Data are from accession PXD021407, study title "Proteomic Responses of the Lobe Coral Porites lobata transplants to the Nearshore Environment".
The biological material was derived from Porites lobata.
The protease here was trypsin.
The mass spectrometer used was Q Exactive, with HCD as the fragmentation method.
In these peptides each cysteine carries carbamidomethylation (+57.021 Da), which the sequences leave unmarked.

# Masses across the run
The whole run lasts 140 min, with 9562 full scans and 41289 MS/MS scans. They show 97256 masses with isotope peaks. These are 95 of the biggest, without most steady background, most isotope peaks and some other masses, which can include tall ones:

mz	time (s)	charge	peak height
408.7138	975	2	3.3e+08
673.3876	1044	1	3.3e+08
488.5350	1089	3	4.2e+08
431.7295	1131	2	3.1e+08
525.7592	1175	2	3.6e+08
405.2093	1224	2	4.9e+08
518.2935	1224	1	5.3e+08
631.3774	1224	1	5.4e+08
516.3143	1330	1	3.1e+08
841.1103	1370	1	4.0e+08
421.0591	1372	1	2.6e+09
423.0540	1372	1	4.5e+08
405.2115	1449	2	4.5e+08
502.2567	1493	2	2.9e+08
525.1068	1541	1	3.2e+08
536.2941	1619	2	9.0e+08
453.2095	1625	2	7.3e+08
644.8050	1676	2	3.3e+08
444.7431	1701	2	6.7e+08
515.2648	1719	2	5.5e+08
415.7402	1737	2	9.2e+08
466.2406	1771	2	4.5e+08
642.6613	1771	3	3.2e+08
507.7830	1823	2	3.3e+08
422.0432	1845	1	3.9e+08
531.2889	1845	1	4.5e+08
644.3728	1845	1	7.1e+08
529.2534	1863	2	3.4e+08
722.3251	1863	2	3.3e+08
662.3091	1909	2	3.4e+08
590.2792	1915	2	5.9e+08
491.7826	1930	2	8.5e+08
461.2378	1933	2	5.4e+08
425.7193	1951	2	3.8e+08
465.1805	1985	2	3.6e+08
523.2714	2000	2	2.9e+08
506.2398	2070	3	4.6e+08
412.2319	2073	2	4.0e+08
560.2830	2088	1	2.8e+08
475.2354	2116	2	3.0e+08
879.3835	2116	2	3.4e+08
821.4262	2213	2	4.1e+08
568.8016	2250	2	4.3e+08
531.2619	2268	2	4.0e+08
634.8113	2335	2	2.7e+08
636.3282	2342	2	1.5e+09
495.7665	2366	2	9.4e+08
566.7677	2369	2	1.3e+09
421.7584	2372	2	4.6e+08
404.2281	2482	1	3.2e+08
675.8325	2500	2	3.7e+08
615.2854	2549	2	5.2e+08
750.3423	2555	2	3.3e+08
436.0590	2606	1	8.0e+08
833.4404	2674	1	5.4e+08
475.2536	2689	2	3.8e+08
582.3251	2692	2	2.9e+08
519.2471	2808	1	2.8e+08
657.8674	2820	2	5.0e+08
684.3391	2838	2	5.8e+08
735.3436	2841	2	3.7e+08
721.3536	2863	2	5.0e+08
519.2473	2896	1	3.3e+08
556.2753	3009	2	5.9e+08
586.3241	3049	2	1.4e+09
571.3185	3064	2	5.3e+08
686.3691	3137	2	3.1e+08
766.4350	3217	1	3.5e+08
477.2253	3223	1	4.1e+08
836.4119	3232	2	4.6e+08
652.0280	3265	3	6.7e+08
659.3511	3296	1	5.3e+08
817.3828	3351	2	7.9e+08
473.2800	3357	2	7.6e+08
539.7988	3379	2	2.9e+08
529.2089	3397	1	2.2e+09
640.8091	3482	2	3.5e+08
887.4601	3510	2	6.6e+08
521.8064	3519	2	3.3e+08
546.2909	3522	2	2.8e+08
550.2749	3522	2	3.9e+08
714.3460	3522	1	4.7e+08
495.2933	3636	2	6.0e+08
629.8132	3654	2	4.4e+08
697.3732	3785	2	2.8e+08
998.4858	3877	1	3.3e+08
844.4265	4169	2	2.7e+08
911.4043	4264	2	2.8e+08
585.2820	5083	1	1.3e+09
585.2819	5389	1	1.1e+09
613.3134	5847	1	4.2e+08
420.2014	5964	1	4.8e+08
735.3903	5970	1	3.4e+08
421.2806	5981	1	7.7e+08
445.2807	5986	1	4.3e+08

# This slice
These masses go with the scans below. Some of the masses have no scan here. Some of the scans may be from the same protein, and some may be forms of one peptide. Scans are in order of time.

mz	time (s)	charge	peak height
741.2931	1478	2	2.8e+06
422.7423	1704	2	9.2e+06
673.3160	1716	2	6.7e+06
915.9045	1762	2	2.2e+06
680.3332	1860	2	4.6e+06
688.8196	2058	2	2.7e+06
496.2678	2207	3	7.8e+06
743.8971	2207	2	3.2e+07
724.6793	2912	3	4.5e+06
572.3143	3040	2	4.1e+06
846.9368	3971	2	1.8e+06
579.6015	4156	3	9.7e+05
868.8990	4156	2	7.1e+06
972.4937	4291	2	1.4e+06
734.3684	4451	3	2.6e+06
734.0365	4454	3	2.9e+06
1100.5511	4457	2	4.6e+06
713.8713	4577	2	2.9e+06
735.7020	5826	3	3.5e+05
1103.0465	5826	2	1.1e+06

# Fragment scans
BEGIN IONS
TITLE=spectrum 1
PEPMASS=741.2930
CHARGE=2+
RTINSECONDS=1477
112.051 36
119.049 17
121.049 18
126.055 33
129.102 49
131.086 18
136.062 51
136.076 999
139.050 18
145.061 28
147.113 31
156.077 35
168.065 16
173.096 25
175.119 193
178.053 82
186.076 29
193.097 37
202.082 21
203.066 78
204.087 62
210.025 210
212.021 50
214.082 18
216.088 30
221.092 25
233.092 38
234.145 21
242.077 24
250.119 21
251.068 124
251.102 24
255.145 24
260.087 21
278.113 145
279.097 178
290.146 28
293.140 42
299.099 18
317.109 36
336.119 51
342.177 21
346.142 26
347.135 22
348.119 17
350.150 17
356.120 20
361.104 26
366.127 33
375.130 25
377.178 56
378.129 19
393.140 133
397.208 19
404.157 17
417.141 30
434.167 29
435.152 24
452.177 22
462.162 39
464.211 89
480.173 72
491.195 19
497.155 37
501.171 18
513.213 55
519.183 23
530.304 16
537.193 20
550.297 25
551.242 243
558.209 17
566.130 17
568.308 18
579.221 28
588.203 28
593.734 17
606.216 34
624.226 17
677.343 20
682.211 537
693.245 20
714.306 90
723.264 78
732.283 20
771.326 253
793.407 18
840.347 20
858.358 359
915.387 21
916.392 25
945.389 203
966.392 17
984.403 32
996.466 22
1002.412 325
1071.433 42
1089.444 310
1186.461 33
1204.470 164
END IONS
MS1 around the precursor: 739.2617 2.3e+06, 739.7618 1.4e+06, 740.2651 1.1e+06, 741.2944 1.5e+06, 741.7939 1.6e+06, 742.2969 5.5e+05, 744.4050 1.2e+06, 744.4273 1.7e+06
Matches: {"GGYDSGSSGYSSSDR": 0.99}
Explained peaks: 175.119: y(1) | 290.146: y(2) | 377.178: y(3) | 464.211: y(4) | 551.242: y(5) | 714.306: y(6) | 771.326: y(7) | 858.358: y(8) | 945.389: y(9) | 1002.412: y(10) | 1089.444: y(11) | 1204.470: y(12) | 278.113: b(3) | 393.140: b(4) | 480.173: b(5) | 537.193: b(6) | 624.226: b(7) | 840.347: y(8)-H2O | 984.403: y(10)-H2O | 1071.433: y(11)-H2O | 1186.461: y(12)-H2O | 593.734: y(12)-H2O++ | 375.130: b(4)-H2O | 462.162: b(5)-H2O | 519.183: b(6)-H2O | 606.216: b(7)-H2O | 693.245: b(8)-H2O | 250.119: a(3) | 452.177: a(5) | 732.283: p-H2O++ | 145.061: int. SG | 193.097: int. GY-CO | 203.066: int. DS | 221.092: int. GY | 233.092: int. YS-H2O | 242.077: int. DSG-H2O | 251.102: int. YS | 260.087: int. DSG | 279.097: int. YD | 336.119: int. GYD | 348.119: int. YDS-H2O | 366.127: int. YDS | 136.076: Y immonium

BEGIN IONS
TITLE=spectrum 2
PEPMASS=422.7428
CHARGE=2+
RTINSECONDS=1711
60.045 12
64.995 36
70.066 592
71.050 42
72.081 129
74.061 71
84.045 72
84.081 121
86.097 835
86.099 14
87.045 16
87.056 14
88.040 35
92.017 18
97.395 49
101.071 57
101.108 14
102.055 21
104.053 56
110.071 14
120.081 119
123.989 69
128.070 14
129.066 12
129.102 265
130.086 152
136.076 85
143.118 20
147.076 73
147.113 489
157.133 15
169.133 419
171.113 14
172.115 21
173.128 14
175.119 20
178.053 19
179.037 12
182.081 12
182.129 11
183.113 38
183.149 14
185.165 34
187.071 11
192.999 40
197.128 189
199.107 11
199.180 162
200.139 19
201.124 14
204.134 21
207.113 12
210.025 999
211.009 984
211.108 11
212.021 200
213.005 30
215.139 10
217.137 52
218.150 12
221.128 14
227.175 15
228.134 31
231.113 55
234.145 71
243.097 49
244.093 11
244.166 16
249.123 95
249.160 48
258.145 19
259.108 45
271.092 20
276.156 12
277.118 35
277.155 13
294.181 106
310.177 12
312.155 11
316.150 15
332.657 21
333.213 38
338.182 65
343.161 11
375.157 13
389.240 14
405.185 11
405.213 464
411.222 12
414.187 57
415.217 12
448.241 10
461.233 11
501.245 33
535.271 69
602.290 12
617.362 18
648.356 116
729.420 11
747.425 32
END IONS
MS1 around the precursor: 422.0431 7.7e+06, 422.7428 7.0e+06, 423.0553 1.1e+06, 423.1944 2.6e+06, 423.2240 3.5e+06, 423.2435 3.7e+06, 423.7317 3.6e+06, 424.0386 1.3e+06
Matches: {"PVISDVSK": 0.99}
Explained peaks: 147.113: y(1) | 234.145: y(2) | 333.213: y(3) | 448.241: y(4) | 535.271: y(5) | 648.356: y(6) | 747.425: y(7) | 197.128: b(2) | 129.102: y(1)-H2O | 130.086: y(1)-NH3 | 729.420: y(7)-H2O | 169.133: a(2) | 316.150: int. ISD | 415.217: int. VISD | 60.045: S immonium | 70.066: P immonium | 72.081: V immonium | 84.081: K-NH3 immonium | 86.097: L/I immonium | 88.040: D immonium | 101.108: K immonium

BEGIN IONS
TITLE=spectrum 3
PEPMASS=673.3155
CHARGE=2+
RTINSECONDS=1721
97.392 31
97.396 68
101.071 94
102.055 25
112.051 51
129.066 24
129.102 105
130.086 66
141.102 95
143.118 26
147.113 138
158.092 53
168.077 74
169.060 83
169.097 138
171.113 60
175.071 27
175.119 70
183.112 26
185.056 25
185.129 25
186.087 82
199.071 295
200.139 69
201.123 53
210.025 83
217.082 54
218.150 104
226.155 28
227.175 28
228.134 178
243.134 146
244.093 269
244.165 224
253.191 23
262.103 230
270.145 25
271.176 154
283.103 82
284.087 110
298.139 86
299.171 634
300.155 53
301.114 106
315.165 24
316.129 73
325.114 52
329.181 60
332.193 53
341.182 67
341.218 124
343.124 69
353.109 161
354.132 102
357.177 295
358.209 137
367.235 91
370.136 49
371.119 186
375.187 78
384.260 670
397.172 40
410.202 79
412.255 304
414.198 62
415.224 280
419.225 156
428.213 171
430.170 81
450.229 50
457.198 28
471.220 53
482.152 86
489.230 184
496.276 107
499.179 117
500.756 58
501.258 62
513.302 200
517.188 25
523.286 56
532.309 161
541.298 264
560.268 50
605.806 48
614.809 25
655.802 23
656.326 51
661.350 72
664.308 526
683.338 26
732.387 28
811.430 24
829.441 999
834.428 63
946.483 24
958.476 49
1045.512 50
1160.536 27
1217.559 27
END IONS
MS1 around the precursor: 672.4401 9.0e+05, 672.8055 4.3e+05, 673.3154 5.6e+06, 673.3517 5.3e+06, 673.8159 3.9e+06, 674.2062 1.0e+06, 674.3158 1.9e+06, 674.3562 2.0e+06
Matches: {"QGDSEPAELSNAK": 0.99}
Explained peaks: 147.113: y(1) | 218.150: y(2) | 332.193: y(3) | 419.225: y(4) | 532.309: y(5) | 661.350: y(6) | 732.387: y(7) | 829.441: y(8) | 415.224: y(8)++ | 958.476: y(9) | 1045.512: y(10) | 1160.536: y(11) | 1217.559: y(12) | 186.087: b(2) | 301.114: b(3) | 517.188: b(5) | 129.102: y(1)-H2O | 130.086: y(1)-NH3 | 200.139: y(2)-H2O | 201.123: y(2)-NH3 | 315.165: y(3)-NH3 | 811.430: y(8)-H2O | 168.077: b(2)-H2O | 169.060: b(2)-NH3 | 283.103: b(3)-H2O | 284.087: b(3)-NH3 | 370.136: b(4)-H2O | 371.119: b(4)-NH3 | 499.179: b(5)-H2O | 101.071: a(1) | 158.092: a(2) | 664.308: p-H2O++ | 298.139: int. EPA | 102.055: E immonium

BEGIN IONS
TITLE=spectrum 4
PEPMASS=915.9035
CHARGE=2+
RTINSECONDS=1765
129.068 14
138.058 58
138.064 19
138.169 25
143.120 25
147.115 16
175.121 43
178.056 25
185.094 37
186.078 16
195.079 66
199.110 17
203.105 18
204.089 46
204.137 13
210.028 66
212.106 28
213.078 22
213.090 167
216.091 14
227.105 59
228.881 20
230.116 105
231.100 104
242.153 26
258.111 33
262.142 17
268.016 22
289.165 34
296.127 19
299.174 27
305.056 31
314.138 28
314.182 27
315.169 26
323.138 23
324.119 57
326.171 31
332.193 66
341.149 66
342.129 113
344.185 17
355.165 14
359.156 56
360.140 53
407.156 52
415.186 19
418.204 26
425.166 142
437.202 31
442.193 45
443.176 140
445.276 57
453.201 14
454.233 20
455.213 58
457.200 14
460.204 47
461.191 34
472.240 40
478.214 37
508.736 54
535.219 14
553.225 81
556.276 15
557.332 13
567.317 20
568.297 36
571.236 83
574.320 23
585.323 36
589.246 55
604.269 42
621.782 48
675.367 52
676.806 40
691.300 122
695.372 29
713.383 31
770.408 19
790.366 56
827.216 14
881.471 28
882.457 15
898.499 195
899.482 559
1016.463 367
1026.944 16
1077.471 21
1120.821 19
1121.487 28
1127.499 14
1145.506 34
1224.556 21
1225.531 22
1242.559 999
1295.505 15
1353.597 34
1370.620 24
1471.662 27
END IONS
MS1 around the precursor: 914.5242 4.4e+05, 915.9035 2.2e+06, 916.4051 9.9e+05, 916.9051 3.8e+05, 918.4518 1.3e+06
Matches: {"ETETQPEPEVSGEENR": 0.99}
Explained peaks: 175.121: y(1) | 289.165: y(2) | 418.204: y(3) | 604.269: y(5) | 691.300: y(6) | 790.366: y(7) | 1016.463: y(9) | 508.736: y(9)++ | 1145.506: y(10) | 1242.559: y(11) | 621.782: y(11)++ | 1370.620: y(12) | 1471.662: y(13) | 231.100: b(2) | 360.140: b(3) | 461.191: b(4) | 589.246: b(5) | 1127.499: y(10)-H2O | 1224.556: y(11)-H2O | 1225.531: y(11)-NH3 | 1353.597: y(12)-NH3 | 676.806: y(12)-H2O++ | 213.090: b(2)-H2O | 342.129: b(3)-H2O | 443.176: b(4)-H2O | 571.236: b(5)-H2O | 203.105: a(2) | 326.171: int. PEV | 359.156: int. ETQ | 453.201: int. PEPE | 455.213: int. EPEV | 460.204: int. TETQ

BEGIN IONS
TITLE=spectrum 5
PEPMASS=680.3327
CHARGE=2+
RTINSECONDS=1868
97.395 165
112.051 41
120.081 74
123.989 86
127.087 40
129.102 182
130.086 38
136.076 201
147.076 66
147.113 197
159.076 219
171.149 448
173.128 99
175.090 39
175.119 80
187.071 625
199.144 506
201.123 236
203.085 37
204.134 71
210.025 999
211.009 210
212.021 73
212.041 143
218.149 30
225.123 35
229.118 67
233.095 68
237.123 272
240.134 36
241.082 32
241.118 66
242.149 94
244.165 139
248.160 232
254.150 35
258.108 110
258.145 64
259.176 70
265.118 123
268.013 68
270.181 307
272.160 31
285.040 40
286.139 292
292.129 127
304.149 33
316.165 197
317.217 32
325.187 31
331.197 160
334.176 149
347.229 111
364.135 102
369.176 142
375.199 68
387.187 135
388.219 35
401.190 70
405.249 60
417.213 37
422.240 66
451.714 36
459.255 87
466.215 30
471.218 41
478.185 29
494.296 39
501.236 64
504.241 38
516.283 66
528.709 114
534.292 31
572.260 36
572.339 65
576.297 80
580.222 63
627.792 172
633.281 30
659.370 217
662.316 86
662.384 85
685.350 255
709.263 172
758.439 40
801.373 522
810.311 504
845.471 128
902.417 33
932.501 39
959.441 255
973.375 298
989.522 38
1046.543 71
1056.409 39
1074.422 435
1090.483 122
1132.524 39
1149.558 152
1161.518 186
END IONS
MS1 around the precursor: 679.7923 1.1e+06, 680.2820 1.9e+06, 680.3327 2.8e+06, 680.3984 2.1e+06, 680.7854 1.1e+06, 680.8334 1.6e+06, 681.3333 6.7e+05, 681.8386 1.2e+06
Matches: {"VVAMGTPAEEGGGGK": 0.99}
Explained peaks: 147.113: y(1) | 204.134: y(2) | 375.199: y(5) | 504.241: y(6) | 633.281: y(7) | 801.373: y(9) | 401.190: y(9)++ | 902.417: y(10) | 451.714: y(10)++ | 959.441: y(11) | 1090.483: y(12) | 1161.518: y(13) | 199.144: b(2) | 270.181: b(3) | 129.102: y(1)-H2O | 130.086: y(1)-NH3 | 471.218: y(11)-H2O++ | 572.260: y(13)-H2O++ | 171.149: a(2)

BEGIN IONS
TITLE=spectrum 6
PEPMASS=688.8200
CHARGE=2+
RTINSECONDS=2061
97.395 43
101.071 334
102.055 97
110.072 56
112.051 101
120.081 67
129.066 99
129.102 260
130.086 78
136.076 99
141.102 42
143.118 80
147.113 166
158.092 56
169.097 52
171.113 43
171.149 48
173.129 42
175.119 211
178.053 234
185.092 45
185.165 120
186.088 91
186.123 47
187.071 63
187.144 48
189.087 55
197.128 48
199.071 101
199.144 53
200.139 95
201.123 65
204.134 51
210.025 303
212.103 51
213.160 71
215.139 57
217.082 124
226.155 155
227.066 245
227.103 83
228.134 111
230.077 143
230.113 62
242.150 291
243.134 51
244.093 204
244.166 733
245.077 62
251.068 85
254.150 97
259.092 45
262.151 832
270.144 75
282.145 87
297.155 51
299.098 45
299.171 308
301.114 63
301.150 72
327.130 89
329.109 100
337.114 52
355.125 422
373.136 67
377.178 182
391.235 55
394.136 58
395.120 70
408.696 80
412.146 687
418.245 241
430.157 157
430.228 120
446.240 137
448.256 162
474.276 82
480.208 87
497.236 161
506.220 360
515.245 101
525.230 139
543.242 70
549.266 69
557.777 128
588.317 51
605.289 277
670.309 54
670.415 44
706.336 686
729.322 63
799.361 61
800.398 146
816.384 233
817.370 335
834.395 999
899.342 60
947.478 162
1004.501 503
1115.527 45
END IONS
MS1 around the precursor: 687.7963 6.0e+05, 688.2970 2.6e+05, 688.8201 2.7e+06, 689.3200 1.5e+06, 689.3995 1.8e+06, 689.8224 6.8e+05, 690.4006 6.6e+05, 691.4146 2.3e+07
Matches: no peptide assigned

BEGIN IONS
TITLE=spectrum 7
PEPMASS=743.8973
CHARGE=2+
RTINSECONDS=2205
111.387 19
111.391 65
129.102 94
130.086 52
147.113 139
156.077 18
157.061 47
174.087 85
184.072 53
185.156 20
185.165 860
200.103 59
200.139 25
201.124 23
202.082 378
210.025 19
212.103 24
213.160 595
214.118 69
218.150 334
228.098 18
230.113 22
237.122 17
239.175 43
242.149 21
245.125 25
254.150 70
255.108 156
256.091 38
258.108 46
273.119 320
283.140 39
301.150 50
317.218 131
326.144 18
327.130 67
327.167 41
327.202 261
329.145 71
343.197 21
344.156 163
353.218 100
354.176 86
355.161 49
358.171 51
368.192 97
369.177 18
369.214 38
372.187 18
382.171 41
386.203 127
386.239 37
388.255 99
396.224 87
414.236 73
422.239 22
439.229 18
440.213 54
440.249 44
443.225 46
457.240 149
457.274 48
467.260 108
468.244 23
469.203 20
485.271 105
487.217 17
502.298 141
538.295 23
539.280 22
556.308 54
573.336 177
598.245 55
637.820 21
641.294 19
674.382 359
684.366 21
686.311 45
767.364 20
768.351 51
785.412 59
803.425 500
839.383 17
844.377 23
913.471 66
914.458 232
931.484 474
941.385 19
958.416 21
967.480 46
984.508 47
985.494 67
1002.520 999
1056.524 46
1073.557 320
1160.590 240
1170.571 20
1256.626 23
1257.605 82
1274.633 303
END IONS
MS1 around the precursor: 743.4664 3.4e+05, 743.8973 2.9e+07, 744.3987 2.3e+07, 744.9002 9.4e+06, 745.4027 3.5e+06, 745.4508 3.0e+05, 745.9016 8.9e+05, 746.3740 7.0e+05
Matches: {"LVNSAAQETANAVAK": 0.99}
Explained peaks: 147.113: y(1) | 218.150: y(2) | 317.218: y(3) | 388.255: y(4) | 502.298: y(5) | 573.336: y(6) | 674.382: y(7) | 803.425: y(8) | 931.484: y(9) | 1002.520: y(10) | 1073.557: y(11) | 1160.590: y(12) | 1274.633: y(13) | 637.820: y(13)++ | 213.160: b(2) | 327.202: b(3) | 414.236: b(4) | 485.271: b(5) | 556.308: b(6) | 684.366: b(7) | 914.458: b(9) | 985.494: b(10) | 1170.571: b(12) | 129.102: y(1)-H2O | 130.086: y(1)-NH3 | 200.139: y(2)-H2O | 201.124: y(2)-NH3 | 785.412: y(8)-H2O | 913.471: y(9)-H2O | 457.240: y(9)-H2O++ | 984.508: y(10)-H2O | 1056.524: y(11)-NH3 | 1256.626: y(13)-H2O | 1257.605: y(13)-NH3 | 396.224: b(4)-H2O | 467.260: b(5)-H2O | 468.244: b(5)-NH3 | 538.295: b(6)-H2O | 539.280: b(6)-NH3 | 967.480: b(10)-H2O | 185.165: a(2) | 386.239: a(4) | 457.274: a(5) | 174.087: int. NS-CO | 184.072: int. NS-H2O | 200.103: int. AQ | 202.082: int. NS | 212.103: int. SAA-H2O | 214.118: int. VN | 230.113: int. SAA | 242.149: int. AVA | 255.108: int. NSA-H2O | 258.108: int. QE | 273.119: int. NSA | 283.140: int. VNS-H2O | 301.150: int. VNS | 329.145: int. AQE | 344.156: int. NSAA | 358.171: int. SAAQ | 372.187: int. VNSA

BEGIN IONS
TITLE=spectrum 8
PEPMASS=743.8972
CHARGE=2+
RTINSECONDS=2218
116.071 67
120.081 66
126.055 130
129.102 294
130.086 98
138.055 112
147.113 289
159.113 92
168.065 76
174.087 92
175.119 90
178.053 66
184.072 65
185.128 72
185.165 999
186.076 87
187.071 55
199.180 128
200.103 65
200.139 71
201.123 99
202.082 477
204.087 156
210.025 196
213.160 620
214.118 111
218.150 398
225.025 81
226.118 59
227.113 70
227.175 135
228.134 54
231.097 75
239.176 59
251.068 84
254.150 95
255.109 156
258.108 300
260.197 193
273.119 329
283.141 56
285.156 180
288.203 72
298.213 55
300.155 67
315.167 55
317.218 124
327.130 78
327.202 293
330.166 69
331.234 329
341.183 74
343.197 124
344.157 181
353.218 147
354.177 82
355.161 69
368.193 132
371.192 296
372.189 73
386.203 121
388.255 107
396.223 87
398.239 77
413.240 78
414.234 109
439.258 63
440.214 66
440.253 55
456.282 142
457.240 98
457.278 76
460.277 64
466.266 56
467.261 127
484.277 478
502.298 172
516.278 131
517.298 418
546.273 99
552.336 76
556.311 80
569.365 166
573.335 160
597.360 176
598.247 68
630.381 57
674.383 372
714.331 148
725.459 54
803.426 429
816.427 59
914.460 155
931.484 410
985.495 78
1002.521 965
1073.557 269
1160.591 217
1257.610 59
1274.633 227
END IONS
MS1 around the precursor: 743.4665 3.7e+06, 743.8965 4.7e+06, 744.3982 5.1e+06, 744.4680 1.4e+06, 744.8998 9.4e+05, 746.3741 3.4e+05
Same precursor as scan 7 and at about the same time. Shared peaks include that scan's y(6), y(7), y(8), y(9), y(10), y(11), y(12) and y(13).
Matches: {"LVNSAAQETANAVAK": 0.99}
Explained peaks: 147.113: y(1) | 218.150: y(2) | 317.218: y(3) | 388.255: y(4) | 502.298: y(5) | 573.335: y(6) | 674.383: y(7) | 803.426: y(8) | 931.484: y(9) | 1002.521: y(10) | 1073.557: y(11) | 1160.591: y(12) | 1274.633: y(13) | 213.160: b(2) | 327.202: b(3) | 414.234: b(4) | 556.311: b(6) | 914.460: b(9) | 985.495: b(10) | 129.102: y(1)-H2O | 130.086: y(1)-NH3 | 200.139: y(2)-H2O | 201.123: y(2)-NH3 | 457.240: y(9)-H2O++ | 1257.610: y(13)-NH3 | 396.223: b(4)-H2O | 467.261: b(5)-H2O | 185.165: a(2) | 174.087: int. NS-CO | 184.072: int. NS-H2O | 200.103: int. AQ | 202.082: int. NS | 214.118: int. VN | 231.097: int. ET | 255.109: int. NSA-H2O | 258.108: int. QE | 273.119: int. NSA | 285.156: int. NAV | 344.157: int. NSAA | 372.189: int. VNSA

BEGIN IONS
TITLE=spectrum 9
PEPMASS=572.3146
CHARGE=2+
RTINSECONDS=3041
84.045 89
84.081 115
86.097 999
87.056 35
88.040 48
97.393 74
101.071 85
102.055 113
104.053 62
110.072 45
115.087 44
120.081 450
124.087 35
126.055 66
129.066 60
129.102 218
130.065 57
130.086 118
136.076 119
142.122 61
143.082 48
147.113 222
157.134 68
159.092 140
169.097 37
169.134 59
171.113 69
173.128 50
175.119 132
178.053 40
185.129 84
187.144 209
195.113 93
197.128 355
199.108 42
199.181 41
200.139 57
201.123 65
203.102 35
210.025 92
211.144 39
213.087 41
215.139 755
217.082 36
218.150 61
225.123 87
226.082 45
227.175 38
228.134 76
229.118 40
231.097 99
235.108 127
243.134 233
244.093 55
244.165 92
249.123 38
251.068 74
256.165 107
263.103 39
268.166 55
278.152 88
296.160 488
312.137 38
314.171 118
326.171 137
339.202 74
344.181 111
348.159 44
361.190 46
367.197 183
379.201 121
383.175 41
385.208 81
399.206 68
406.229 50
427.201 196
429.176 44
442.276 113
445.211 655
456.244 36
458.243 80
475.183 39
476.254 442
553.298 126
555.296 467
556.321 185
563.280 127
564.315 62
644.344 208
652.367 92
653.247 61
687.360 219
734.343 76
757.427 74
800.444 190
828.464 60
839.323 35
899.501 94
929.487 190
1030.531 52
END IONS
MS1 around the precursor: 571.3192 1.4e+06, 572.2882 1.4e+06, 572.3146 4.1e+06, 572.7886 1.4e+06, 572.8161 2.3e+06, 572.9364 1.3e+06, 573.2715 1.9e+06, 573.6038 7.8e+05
Matches: {"LTELMNGPIR": 0.99}
Explained peaks: 175.119: y(1) | 442.276: y(4) | 556.321: y(5) | 687.360: y(6) | 800.444: y(7) | 929.487: y(8) | 1030.531: y(9) | 215.139: b(2) | 344.181: b(3) | 456.244: y(8)-H2O++ | 197.128: b(2)-H2O | 326.171: b(3)-H2O | 187.144: a(2) | 268.166: int. GPI | 84.045: E-H2O immonium | 86.097: L/I immonium | 87.056: N immonium | 102.055: E immonium | 104.053: M immonium

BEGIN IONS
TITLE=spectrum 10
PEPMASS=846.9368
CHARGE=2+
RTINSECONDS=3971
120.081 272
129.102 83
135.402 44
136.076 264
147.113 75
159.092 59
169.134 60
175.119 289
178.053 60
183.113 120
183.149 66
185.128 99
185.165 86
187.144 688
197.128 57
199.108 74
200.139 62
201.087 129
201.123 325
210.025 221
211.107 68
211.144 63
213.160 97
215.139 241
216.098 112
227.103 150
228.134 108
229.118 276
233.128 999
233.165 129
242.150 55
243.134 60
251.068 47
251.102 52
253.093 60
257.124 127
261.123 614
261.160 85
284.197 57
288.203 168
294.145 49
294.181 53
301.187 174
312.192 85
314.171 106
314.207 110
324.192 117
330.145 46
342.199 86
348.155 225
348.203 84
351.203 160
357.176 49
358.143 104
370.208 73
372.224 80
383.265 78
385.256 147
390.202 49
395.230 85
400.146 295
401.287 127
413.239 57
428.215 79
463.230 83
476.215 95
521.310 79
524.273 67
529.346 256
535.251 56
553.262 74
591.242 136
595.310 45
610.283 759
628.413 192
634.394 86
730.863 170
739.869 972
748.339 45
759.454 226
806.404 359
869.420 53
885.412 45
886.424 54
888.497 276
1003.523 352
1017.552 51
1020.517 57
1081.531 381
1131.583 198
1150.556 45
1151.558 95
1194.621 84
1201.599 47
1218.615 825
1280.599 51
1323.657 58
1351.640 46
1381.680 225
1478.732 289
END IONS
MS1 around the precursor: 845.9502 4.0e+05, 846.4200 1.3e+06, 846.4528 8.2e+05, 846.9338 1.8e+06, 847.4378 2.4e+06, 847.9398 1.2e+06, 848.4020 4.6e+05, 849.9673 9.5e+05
Matches: {"TLPYSQDEMVQIIR": 0.99}
Explained peaks: 175.119: y(1) | 288.203: y(2) | 401.287: y(3) | 529.346: y(4) | 628.413: y(5) | 759.454: y(6) | 888.497: y(7) | 1003.523: y(8) | 1131.583: y(9) | 1218.615: y(10) | 1381.680: y(11) | 1478.732: y(12) | 739.869: y(12)++ | 215.139: b(2) | 312.192: b(3) | 1201.599: y(10)-NH3 | 730.863: y(12)-H2O++ | 197.128: b(2)-H2O | 294.181: b(3)-H2O | 187.144: a(2) | 284.197: a(3) | 330.145: int. PYS-H2O | 348.155: int. PYS | 476.215: int. PYSQ | 591.242: int. PYSQD | 136.076: Y immonium

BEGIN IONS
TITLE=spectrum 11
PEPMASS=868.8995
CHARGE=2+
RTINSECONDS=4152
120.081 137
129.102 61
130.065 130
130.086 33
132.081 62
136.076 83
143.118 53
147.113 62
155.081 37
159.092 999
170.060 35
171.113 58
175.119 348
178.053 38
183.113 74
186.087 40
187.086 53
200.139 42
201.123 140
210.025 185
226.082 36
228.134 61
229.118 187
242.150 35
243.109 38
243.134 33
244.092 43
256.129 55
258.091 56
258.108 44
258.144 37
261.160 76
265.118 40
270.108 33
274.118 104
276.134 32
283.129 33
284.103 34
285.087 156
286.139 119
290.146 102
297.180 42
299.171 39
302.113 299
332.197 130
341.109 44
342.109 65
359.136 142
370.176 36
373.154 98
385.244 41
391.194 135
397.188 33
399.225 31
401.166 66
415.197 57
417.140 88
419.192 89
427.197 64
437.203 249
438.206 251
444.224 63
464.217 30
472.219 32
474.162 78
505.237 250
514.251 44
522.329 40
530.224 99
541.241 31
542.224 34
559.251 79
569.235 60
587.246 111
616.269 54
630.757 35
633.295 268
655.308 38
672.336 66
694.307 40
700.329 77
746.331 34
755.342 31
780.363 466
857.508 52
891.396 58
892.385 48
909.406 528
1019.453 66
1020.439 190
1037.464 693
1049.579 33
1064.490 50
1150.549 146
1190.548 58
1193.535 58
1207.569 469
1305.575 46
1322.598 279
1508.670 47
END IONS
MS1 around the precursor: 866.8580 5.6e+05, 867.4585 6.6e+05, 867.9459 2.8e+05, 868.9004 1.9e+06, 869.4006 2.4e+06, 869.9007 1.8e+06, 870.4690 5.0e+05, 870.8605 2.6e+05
Matches: {"LDWDGLQEFQNTDR": 0.99}
Explained peaks: 175.119: y(1) | 290.146: y(2) | 391.194: y(3) | 505.237: y(4) | 633.295: y(5) | 780.363: y(6) | 909.406: y(7) | 1037.464: y(8) | 1150.549: y(9) | 1207.569: y(10) | 1322.598: y(11) | 1508.670: y(12) | 229.118: b(2) | 415.197: b(3) | 530.224: b(4) | 587.246: b(5) | 700.329: b(6) | 616.269: y(5)-NH3 | 891.396: y(7)-H2O | 892.385: y(7)-NH3 | 1019.453: y(8)-H2O | 1020.439: y(8)-NH3 | 1190.548: y(10)-NH3 | 1305.575: y(11)-NH3 | 746.331: y(12)-NH3++ | 397.188: b(3)-H2O | 569.235: b(5)-H2O | 201.123: a(2) | 559.251: a(5) | 672.336: a(6) | 143.118: int. GL-CO | 171.113: int. GL | 242.150: int. LQ | 258.108: int. QE | 274.118: int. DW-CO | 276.134: int. FQ | 286.139: int. DGL | 299.171: int. GLQ | 302.113: int. DW | 359.136: int. WDG | 417.140: int. DWD | 472.219: int. WDGL | 474.162: int. DWDG | 120.081: F immonium | 159.092: W immonium
Looks chimeric with: ANGSTLEEQLTEAMDK [z=2] - 147.113: y(1) | 186.087: b(2) | 243.109: b(3) | 464.217: y(4) | 694.307: y(6) | 1064.490: y(9) | 1193.535: y(10)

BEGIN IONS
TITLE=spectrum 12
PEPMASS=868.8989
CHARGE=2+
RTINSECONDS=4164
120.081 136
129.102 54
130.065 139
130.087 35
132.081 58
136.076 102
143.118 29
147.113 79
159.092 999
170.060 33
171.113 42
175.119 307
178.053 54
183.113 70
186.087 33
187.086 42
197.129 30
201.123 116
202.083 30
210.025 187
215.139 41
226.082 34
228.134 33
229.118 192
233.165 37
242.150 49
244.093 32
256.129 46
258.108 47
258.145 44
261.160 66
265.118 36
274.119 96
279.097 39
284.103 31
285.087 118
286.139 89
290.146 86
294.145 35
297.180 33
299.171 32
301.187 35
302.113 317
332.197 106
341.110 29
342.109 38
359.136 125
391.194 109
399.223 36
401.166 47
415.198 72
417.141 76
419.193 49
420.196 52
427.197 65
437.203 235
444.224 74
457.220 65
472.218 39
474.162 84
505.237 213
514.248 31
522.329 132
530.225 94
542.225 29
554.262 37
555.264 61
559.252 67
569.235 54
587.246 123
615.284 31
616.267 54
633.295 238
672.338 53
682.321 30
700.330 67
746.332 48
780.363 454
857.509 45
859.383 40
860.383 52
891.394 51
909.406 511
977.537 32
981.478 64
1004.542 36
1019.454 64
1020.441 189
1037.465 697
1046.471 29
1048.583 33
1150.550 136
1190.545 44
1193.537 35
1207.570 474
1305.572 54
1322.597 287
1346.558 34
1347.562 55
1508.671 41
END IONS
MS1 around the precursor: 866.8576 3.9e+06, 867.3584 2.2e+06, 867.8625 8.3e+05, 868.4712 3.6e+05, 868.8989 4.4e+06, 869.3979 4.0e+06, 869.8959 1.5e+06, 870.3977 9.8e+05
The same precursor as scan 11 and at about the same time. Recurring here: scan 11's y(5), y(6), y(7), y(8), y(9), y(10), y(11) and y(12).
Matches: {"LDWDGLQEFQNTDR": 0.99}
Explained peaks: 175.119: y(1) | 290.146: y(2) | 391.194: y(3) | 505.237: y(4) | 633.295: y(5) | 780.363: y(6) | 909.406: y(7) | 1037.465: y(8) | 1150.550: y(9) | 1207.570: y(10) | 1322.597: y(11) | 1508.671: y(12) | 229.118: b(2) | 415.198: b(3) | 530.225: b(4) | 587.246: b(5) | 700.330: b(6) | 615.284: y(5)-H2O | 616.267: y(5)-NH3 | 891.394: y(7)-H2O | 1019.454: y(8)-H2O | 1020.441: y(8)-NH3 | 1190.545: y(10)-NH3 | 1305.572: y(11)-NH3 | 746.332: y(12)-NH3++ | 569.235: b(5)-H2O | 682.321: b(6)-H2O | 201.123: a(2) | 559.252: a(5) | 672.338: a(6) | 860.383: p-NH3++ | 143.118: int. GL-CO | 171.113: int. GL | 242.150: int. LQ | 258.108: int. QE | 274.119: int. DW-CO | 286.139: int. DGL | 299.171: int. GLQ | 302.113: int. DW | 359.136: int. WDG | 417.141: int. DWD | 472.218: int. WDGL | 474.162: int. DWDG | 120.081: F immonium | 159.092: W immonium

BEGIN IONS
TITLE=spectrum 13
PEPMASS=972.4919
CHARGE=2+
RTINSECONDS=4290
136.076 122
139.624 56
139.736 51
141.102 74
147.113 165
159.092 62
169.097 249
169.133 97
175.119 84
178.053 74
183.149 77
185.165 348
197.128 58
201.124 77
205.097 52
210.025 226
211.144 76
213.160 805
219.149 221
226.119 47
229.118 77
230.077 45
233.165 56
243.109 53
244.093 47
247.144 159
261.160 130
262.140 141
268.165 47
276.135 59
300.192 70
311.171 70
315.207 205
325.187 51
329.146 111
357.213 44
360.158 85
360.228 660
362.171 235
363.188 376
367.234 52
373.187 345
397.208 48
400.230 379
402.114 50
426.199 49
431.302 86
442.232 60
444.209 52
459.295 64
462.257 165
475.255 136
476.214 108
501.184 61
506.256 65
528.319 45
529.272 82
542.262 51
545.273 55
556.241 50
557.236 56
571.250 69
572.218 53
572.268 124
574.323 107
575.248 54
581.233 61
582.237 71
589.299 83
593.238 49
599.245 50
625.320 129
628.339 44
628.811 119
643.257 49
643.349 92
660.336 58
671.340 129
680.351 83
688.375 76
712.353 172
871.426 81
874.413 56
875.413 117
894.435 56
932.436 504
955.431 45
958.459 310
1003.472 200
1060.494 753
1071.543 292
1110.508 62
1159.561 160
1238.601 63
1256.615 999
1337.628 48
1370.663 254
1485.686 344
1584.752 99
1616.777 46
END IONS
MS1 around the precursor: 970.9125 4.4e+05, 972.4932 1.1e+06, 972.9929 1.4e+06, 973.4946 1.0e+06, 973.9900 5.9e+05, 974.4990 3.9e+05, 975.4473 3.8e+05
Matches: {"VLFVDNPVGAGYSYVTDK": 0.99}
Explained peaks: 147.113: y(1) | 262.140: y(2) | 363.188: y(3) | 462.257: y(4) | 625.320: y(5) | 712.353: y(6) | 875.413: y(7) | 932.436: y(8) | 1003.472: y(9) | 1060.494: y(10) | 1159.561: y(11) | 1256.615: y(12) | 628.811: y(12)++ | 1370.663: y(13) | 1485.686: y(14) | 1584.752: y(15) | 213.160: b(2) | 360.228: b(3) | 459.295: b(4) | 574.323: b(5) | 1238.601: y(12)-H2O | 671.340: b(6)-NH3 | 185.165: a(2) | 431.302: a(4) | 169.133: int. PV-CO | 197.128: int. PV | 201.124: int. VT | 219.149: int. FV-CO | 230.077: int. DN | 233.165: int. LF-CO | 247.144: int. FV | 261.160: int. LF | 311.171: int. NPV | 325.187: int. PVGA | 329.146: int. VDN | 362.171: int. FVD | 426.199: int. VDNP | 475.255: int. LFVD | 476.214: int. FVDN | 545.273: int. PVGAGY | 136.076: Y immonium

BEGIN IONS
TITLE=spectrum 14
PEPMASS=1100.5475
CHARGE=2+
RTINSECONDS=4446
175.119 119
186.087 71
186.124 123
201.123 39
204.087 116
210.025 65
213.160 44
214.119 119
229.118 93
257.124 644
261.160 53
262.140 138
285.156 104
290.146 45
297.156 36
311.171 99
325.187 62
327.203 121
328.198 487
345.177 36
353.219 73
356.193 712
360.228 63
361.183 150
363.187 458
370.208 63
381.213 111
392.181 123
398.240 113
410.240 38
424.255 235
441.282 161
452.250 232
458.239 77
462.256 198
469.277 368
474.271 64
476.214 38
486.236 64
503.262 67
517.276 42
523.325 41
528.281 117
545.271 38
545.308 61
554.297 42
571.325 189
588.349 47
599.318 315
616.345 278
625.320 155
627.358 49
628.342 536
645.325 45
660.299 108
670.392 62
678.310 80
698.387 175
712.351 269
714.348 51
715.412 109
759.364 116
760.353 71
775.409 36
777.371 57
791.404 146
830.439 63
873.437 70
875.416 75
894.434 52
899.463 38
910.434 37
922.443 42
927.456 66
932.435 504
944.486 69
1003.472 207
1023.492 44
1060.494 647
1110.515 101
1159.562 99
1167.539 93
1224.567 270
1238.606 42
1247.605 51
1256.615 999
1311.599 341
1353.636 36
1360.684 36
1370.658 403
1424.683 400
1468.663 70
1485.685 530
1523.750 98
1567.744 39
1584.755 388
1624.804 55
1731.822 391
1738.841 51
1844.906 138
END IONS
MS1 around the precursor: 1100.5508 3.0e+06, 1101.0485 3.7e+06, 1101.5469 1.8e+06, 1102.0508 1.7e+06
Compared with scan 13, this peptide measures about 256.11 Da heavier. The peaks in common include scan 13's y(8), y(9), y(10), y(11), y(12), y(13), y(14) and y(15). Shifted by that mass: scan 13's b(2) to 469.277 (b(5) here), b(3) to 616.345 (b(6) here), b(4) to 715.412 (b(7) here), b(5) to 830.439 (b(8) here).
Matches: {"AANVLFVDNPVGAGYSYVTDK": 0.99}
Explained peaks: 262.140: y(2) | 363.187: y(3) | 462.256: y(4) | 625.320: y(5) | 712.351: y(6) | 875.416: y(7) | 932.435: y(8) | 1003.472: y(9) | 1060.494: y(10) | 1159.562: y(11) | 1256.615: y(12) | 1370.658: y(13) | 1485.685: y(14) | 1584.755: y(15) | 1731.822: y(16) | 1844.906: y(17) | 257.124: b(3) | 356.193: b(4) | 469.277: b(5) | 616.345: b(6) | 715.412: b(7) | 830.439: b(8) | 944.486: b(9) | 1738.841: b(17) | 345.177: y(3)-H2O | 1238.606: y(12)-H2O | 1353.636: y(13)-NH3 | 1468.663: y(14)-NH3 | 452.250: b(5)-NH3 | 599.318: b(6)-NH3 | 698.387: b(7)-NH3 | 927.456: b(9)-NH3 | 328.198: a(4) | 441.282: a(5) | 588.349: a(6) | 186.087: int. AN | 186.124: int. NV-CO | 201.123: int. VT | 213.160: int. VL | 214.119: int. NV | 261.160: int. LF | 285.156: int. ANV | 311.171: int. NPV | 325.187: int. PVGA | 327.203: int. NVL | 360.228: int. VLF | 398.240: int. ANVL | 474.271: int. NVLF | 476.214: int. FVDN | 545.271: int. PVGAGY

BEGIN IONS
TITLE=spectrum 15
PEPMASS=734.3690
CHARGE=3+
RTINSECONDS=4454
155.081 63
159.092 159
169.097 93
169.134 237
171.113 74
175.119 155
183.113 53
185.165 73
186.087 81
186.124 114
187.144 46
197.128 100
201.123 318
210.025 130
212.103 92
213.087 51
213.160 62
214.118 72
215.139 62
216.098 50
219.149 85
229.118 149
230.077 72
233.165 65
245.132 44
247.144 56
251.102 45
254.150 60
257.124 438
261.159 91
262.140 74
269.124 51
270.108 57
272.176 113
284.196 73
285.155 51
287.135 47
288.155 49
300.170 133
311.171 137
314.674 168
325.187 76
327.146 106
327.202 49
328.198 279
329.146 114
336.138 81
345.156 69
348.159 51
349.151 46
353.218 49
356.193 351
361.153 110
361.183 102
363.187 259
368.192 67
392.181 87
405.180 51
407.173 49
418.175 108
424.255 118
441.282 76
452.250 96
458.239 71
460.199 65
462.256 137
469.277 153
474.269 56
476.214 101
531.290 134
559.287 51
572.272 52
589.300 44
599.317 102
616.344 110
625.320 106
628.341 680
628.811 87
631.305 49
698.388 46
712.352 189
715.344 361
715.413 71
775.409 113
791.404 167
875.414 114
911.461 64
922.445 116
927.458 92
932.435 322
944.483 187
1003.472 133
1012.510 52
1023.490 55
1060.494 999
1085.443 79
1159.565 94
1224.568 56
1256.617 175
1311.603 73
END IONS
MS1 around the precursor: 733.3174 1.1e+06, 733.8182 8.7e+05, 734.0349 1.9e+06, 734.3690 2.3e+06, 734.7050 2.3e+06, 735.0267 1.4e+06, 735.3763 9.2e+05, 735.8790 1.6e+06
Matches: {"AANVLFVDNPVGAGYSYVTDK isolated at M+1": 0.99}
Explained peaks: 262.140: y(2) | 363.187: y(3) | 462.256: y(4) | 625.320: y(5) | 712.352: y(6) | 875.414: y(7) | 932.435: y(8) | 1003.472: y(9) | 1060.494: y(10) | 1159.565: y(11) | 1256.617: y(12) | 628.811: y(12)++ | 257.124: b(3) | 356.193: b(4) | 469.277: b(5) | 616.344: b(6) | 715.413: b(7) | 944.483: b(9) | 452.250: b(5)-NH3 | 599.317: b(6)-NH3 | 698.388: b(7)-NH3 | 927.458: b(9)-NH3 | 328.198: a(4) | 441.282: a(5) | 186.087: int. GAG | 254.150: int. PVG | 285.155: int. ANV | 311.171: int. NPV | 325.187: int. PVGA | 327.202: int. NVL | 329.146: int. VDN | 349.151: int. GAGY | 368.192: int. NPVG | 474.269: int. NVLF | 476.214: int. FVDN

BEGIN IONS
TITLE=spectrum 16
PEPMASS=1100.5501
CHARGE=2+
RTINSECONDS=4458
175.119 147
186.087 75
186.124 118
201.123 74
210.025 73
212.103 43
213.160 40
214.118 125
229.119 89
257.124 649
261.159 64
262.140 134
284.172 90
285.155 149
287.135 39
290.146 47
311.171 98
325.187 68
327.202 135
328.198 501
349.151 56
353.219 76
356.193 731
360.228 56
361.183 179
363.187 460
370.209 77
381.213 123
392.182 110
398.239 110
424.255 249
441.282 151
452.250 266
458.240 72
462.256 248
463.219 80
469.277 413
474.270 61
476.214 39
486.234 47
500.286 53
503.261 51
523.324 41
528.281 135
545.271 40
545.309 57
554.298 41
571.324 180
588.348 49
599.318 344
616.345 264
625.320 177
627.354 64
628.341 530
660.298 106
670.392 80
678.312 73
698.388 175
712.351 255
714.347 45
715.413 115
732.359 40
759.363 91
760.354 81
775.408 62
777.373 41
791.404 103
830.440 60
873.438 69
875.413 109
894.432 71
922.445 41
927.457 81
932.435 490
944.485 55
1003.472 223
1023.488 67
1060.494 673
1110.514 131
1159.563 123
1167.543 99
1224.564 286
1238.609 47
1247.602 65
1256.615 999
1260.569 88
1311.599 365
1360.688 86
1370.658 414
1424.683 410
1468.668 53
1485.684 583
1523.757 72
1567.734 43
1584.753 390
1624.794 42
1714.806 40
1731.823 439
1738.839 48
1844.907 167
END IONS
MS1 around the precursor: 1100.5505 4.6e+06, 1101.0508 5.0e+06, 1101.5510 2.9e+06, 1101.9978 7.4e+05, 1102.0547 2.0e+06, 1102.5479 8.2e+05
The same precursor as scan 14 and at about the same time. Shared peaks include scan 14's y(10), y(11), y(12), y(13), y(14), y(15), y(16) and y(17).
Matches: {"AANVLFVDNPVGAGYSYVTDK": 0.99}
Explained peaks: 262.140: y(2) | 363.187: y(3) | 462.256: y(4) | 625.320: y(5) | 712.351: y(6) | 875.413: y(7) | 932.435: y(8) | 1003.472: y(9) | 1060.494: y(10) | 1159.563: y(11) | 1256.615: y(12) | 1370.658: y(13) | 1485.684: y(14) | 1584.753: y(15) | 1731.823: y(16) | 1844.907: y(17) | 257.124: b(3) | 356.193: b(4) | 469.277: b(5) | 616.345: b(6) | 715.413: b(7) | 830.440: b(8) | 944.485: b(9) | 1738.839: b(17) | 1238.609: y(12)-H2O | 1468.668: y(14)-NH3 | 1567.734: y(15)-NH3 | 1714.806: y(16)-NH3 | 452.250: b(5)-NH3 | 599.318: b(6)-NH3 | 698.388: b(7)-NH3 | 927.457: b(9)-NH3 | 328.198: a(4) | 441.282: a(5) | 588.348: a(6) | 186.087: int. AN | 186.124: int. NV-CO | 201.123: int. VT | 212.103: int. NP | 213.160: int. VL | 214.118: int. NV | 261.159: int. LF | 285.155: int. ANV | 311.171: int. NPV | 325.187: int. PVGA | 327.202: int. NVL | 349.151: int. GAGY | 360.228: int. VLF | 398.239: int. ANVL | 474.270: int. NVLF | 476.214: int. FVDN | 545.271: int. PVGAGY

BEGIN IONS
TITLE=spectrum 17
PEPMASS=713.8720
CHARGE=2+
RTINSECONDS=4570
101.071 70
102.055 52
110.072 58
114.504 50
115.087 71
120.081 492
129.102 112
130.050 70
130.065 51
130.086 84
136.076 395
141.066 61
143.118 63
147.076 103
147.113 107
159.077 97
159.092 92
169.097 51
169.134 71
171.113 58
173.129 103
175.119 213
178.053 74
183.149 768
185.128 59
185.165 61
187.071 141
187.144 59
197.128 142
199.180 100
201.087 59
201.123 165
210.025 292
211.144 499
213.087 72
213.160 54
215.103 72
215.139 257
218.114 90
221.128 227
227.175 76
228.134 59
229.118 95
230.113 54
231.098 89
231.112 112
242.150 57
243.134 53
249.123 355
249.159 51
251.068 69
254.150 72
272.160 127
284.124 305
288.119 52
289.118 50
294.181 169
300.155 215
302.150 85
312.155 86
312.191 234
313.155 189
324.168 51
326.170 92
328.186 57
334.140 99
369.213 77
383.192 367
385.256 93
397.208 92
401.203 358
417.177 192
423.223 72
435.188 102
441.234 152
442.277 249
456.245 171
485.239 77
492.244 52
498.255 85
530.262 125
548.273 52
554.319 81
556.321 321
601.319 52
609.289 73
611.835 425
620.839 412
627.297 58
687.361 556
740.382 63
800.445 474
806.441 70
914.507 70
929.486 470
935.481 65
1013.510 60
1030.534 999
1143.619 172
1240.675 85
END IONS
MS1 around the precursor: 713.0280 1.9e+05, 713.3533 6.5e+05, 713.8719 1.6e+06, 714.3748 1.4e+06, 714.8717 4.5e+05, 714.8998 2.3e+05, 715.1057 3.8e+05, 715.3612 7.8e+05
Against scan 9, this peptide measures about 283.11 Da heavier. Shared peaks include that scan's y(1), y(4), y(5), y(6), y(7), y(8) and y(9). Moved by the same mass: that scan's b(2) to 498.255 (b(5) here), b(3) to 627.297 (b(6) here).
Matches: {"ADPLTELMNGPIR": 0.99}
Explained peaks: 175.119: y(1) | 385.256: y(3) | 442.277: y(4) | 556.321: y(5) | 687.361: y(6) | 800.445: y(7) | 929.486: y(8) | 1030.534: y(9) | 1143.619: y(10) | 1240.675: y(11) | 620.839: y(11)++ | 187.071: b(2) | 284.124: b(3) | 397.208: b(4) | 498.255: b(5) | 627.297: b(6) | 740.382: b(7) | 456.245: y(8)-H2O++ | 1013.510: y(9)-NH3 | 611.835: y(11)-H2O++ | 609.289: b(6)-H2O | 159.077: a(2) | 369.213: a(4) | 294.181: int. PLT-H2O | 312.191: int. PLT | 326.170: int. DPL | 441.234: int. PLTE | 554.319: int. PLTEL | 102.055: E immonium

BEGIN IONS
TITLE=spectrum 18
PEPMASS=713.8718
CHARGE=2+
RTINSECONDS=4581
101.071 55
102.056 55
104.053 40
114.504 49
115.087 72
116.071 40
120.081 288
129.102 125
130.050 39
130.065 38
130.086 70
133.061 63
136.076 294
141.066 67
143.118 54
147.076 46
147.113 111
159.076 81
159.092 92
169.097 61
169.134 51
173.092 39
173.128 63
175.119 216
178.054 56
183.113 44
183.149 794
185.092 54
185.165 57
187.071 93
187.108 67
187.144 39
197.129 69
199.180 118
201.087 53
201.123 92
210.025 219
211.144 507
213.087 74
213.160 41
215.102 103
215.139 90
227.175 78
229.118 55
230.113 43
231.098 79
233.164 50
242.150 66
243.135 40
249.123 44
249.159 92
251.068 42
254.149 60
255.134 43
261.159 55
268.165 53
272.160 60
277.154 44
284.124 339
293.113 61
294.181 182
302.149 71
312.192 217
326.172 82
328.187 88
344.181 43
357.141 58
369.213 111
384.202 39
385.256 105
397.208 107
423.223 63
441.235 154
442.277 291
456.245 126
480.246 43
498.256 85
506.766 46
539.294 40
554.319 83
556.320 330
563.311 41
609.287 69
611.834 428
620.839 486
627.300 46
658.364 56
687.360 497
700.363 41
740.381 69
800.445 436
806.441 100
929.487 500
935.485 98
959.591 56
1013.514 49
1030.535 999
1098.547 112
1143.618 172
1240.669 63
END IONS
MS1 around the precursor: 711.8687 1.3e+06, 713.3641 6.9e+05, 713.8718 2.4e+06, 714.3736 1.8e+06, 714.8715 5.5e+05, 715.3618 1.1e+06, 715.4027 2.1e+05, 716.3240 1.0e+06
Same precursor as scan 17 and at about the same time. The peaks in common include that scan's y(5), y(6), y(7), y(8), y(9), y(10), y(11) and y(11)++.
Matches: {"ADPLTELMNGPIR": 0.99}
Explained peaks: 175.119: y(1) | 385.256: y(3) | 442.277: y(4) | 556.320: y(5) | 687.360: y(6) | 344.181: y(6)++ | 800.445: y(7) | 929.487: y(8) | 1030.535: y(9) | 1143.618: y(10) | 1240.669: y(11) | 620.839: y(11)++ | 187.071: b(2) | 284.124: b(3) | 397.208: b(4) | 498.256: b(5) | 627.300: b(6) | 740.381: b(7) | 539.294: y(5)-NH3 | 456.245: y(8)-H2O++ | 1013.514: y(9)-NH3 | 506.766: y(9)-H2O++ | 563.311: y(10)-H2O++ | 611.834: y(11)-H2O++ | 480.246: b(5)-H2O | 609.287: b(6)-H2O | 159.076: a(2) | 369.213: a(4) | 183.149: int. PL-CO | 185.092: int. DP-CO | 187.144: int. LT-CO | 197.129: int. LT-H2O | 211.144: int. PL | 213.087: int. DP | 215.139: int. LT | 231.098: int. TE | 243.135: int. EL | 268.165: int. GPI | 294.181: int. PLT-H2O | 312.192: int. PLT | 326.172: int. DPL | 441.235: int. PLTE | 554.319: int. PLTEL | 102.056: E immonium | 104.053: M immonium

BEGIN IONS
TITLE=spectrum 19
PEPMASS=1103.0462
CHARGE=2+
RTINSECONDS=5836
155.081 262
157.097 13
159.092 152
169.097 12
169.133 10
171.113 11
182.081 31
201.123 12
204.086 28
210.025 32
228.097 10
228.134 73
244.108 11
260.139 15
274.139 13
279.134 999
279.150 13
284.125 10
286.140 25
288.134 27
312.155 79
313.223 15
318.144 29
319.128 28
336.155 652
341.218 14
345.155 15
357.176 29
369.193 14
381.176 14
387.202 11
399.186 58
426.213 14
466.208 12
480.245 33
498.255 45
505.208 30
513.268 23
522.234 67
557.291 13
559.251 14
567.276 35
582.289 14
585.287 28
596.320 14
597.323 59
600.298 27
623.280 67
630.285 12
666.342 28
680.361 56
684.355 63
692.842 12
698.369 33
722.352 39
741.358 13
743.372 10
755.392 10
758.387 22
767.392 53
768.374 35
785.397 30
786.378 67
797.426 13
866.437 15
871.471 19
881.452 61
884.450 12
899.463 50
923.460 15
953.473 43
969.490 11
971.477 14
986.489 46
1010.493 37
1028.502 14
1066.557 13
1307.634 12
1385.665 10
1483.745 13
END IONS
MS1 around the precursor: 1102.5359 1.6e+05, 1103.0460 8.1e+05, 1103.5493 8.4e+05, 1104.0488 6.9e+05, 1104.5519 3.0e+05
Matches: {"GVALGDSWISPVDSVVTWGPY": 0.99}
Explained peaks: 182.081: y(1) | 279.134: y(2) | 336.155: y(3) | 522.234: y(4) | 623.280: y(5) | 722.352: y(6) | 157.097: b(2) | 228.134: b(3) | 341.218: b(4) | 513.268: b(6) | 600.298: b(7) | 786.378: b(8) | 899.463: b(9) | 986.489: b(10) | 1483.745: b(15) | 318.144: y(3)-H2O | 582.289: b(7)-H2O | 768.374: b(8)-H2O | 881.452: b(9)-H2O | 313.223: a(4) | 758.387: a(8) | 871.471: a(9) | 155.081: int. GP | 171.113: int. VA | 201.123: int. IS | 244.108: int. WG | 260.139: int. TW-CO | 286.140: int. LGD | 288.134: int. TW | 312.155: int. PVD | 345.155: int. TWG | 357.176: int. ALGD | 369.193: int. SWI-H2O | 387.202: int. SWI | 399.186: int. SPVD | 498.255: int. PVDSV | 597.323: int. PVDSVV | 159.092: W immonium

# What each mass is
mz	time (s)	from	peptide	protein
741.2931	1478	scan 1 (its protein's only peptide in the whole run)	GGYDSGSSGYSSSDR	RRM domain-containing protein (A0ABN8QRG6) (rests on one peptide)
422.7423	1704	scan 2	PVISDVSK	Carboxypeptidase (A0ABN8P0L1)
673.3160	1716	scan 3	QGDSEPAELSNAK	60S ribosomal protein L13 (A0ABN8RER6)
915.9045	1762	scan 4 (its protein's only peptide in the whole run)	ETETQPEPEVSGEENR	Cytoplasmic dynein 1 intermediate chain 2 (A0ABN8RW28) (rests on one peptide)
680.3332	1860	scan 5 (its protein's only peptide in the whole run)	VVAMGTPAEEGGGGK	Peptidase M20 domain-containing protein 2 (A0ABN8QDG8) (rests on one peptide)
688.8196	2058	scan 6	unassigned	-
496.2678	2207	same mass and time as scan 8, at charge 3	LVNSAAQETANAVAK	Carboxypeptidase (A0ABN8P0L1)
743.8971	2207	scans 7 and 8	LVNSAAQETANAVAK	Carboxypeptidase (A0ABN8P0L1)
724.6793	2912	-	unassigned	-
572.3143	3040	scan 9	LTELMNGPIR	Carboxypeptidase (A0ABN8P0L1)
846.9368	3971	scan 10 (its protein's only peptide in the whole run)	TLPYSQDEMVQIIR	RuvB-like helicase (A0ABN8MZQ7) (rests on one peptide)
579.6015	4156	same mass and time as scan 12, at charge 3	LDWDGLQEFQNTDR	Carboxypeptidase (A0ABN8P0L1)
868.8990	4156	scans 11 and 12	LDWDGLQEFQNTDR	Carboxypeptidase (A0ABN8P0L1)
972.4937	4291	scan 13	VLFVDNPVGAGYSYVTDK	Carboxypeptidase (A0ABN8P0L1)
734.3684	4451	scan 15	AANVLFVDNPVGAGYSYVTDK isolated at M+1	Carboxypeptidase (A0ABN8P0L1)
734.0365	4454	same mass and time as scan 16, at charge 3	AANVLFVDNPVGAGYSYVTDK	Carboxypeptidase (A0ABN8P0L1)
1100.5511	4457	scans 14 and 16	AANVLFVDNPVGAGYSYVTDK	Carboxypeptidase (A0ABN8P0L1)
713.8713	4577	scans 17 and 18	ADPLTELMNGPIR	Carboxypeptidase (A0ABN8P0L1)
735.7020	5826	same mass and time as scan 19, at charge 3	GVALGDSWISPVDSVVTWGPY	Carboxypeptidase (A0ABN8P0L1)
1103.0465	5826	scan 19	GVALGDSWISPVDSVVTWGPY	Carboxypeptidase (A0ABN8P0L1)

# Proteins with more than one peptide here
- Scans 2, 7, 8, 9, 11, 12, 13, 14, 15, 16, 17, 18 and 19: 8 peptides of Carboxypeptidase (PLOB_00031943, A0ABN8P0L1). These scans cover residues 58-78, 145-165, 179-193, 254-266, 296-303 and 334-347 of its 408 residues.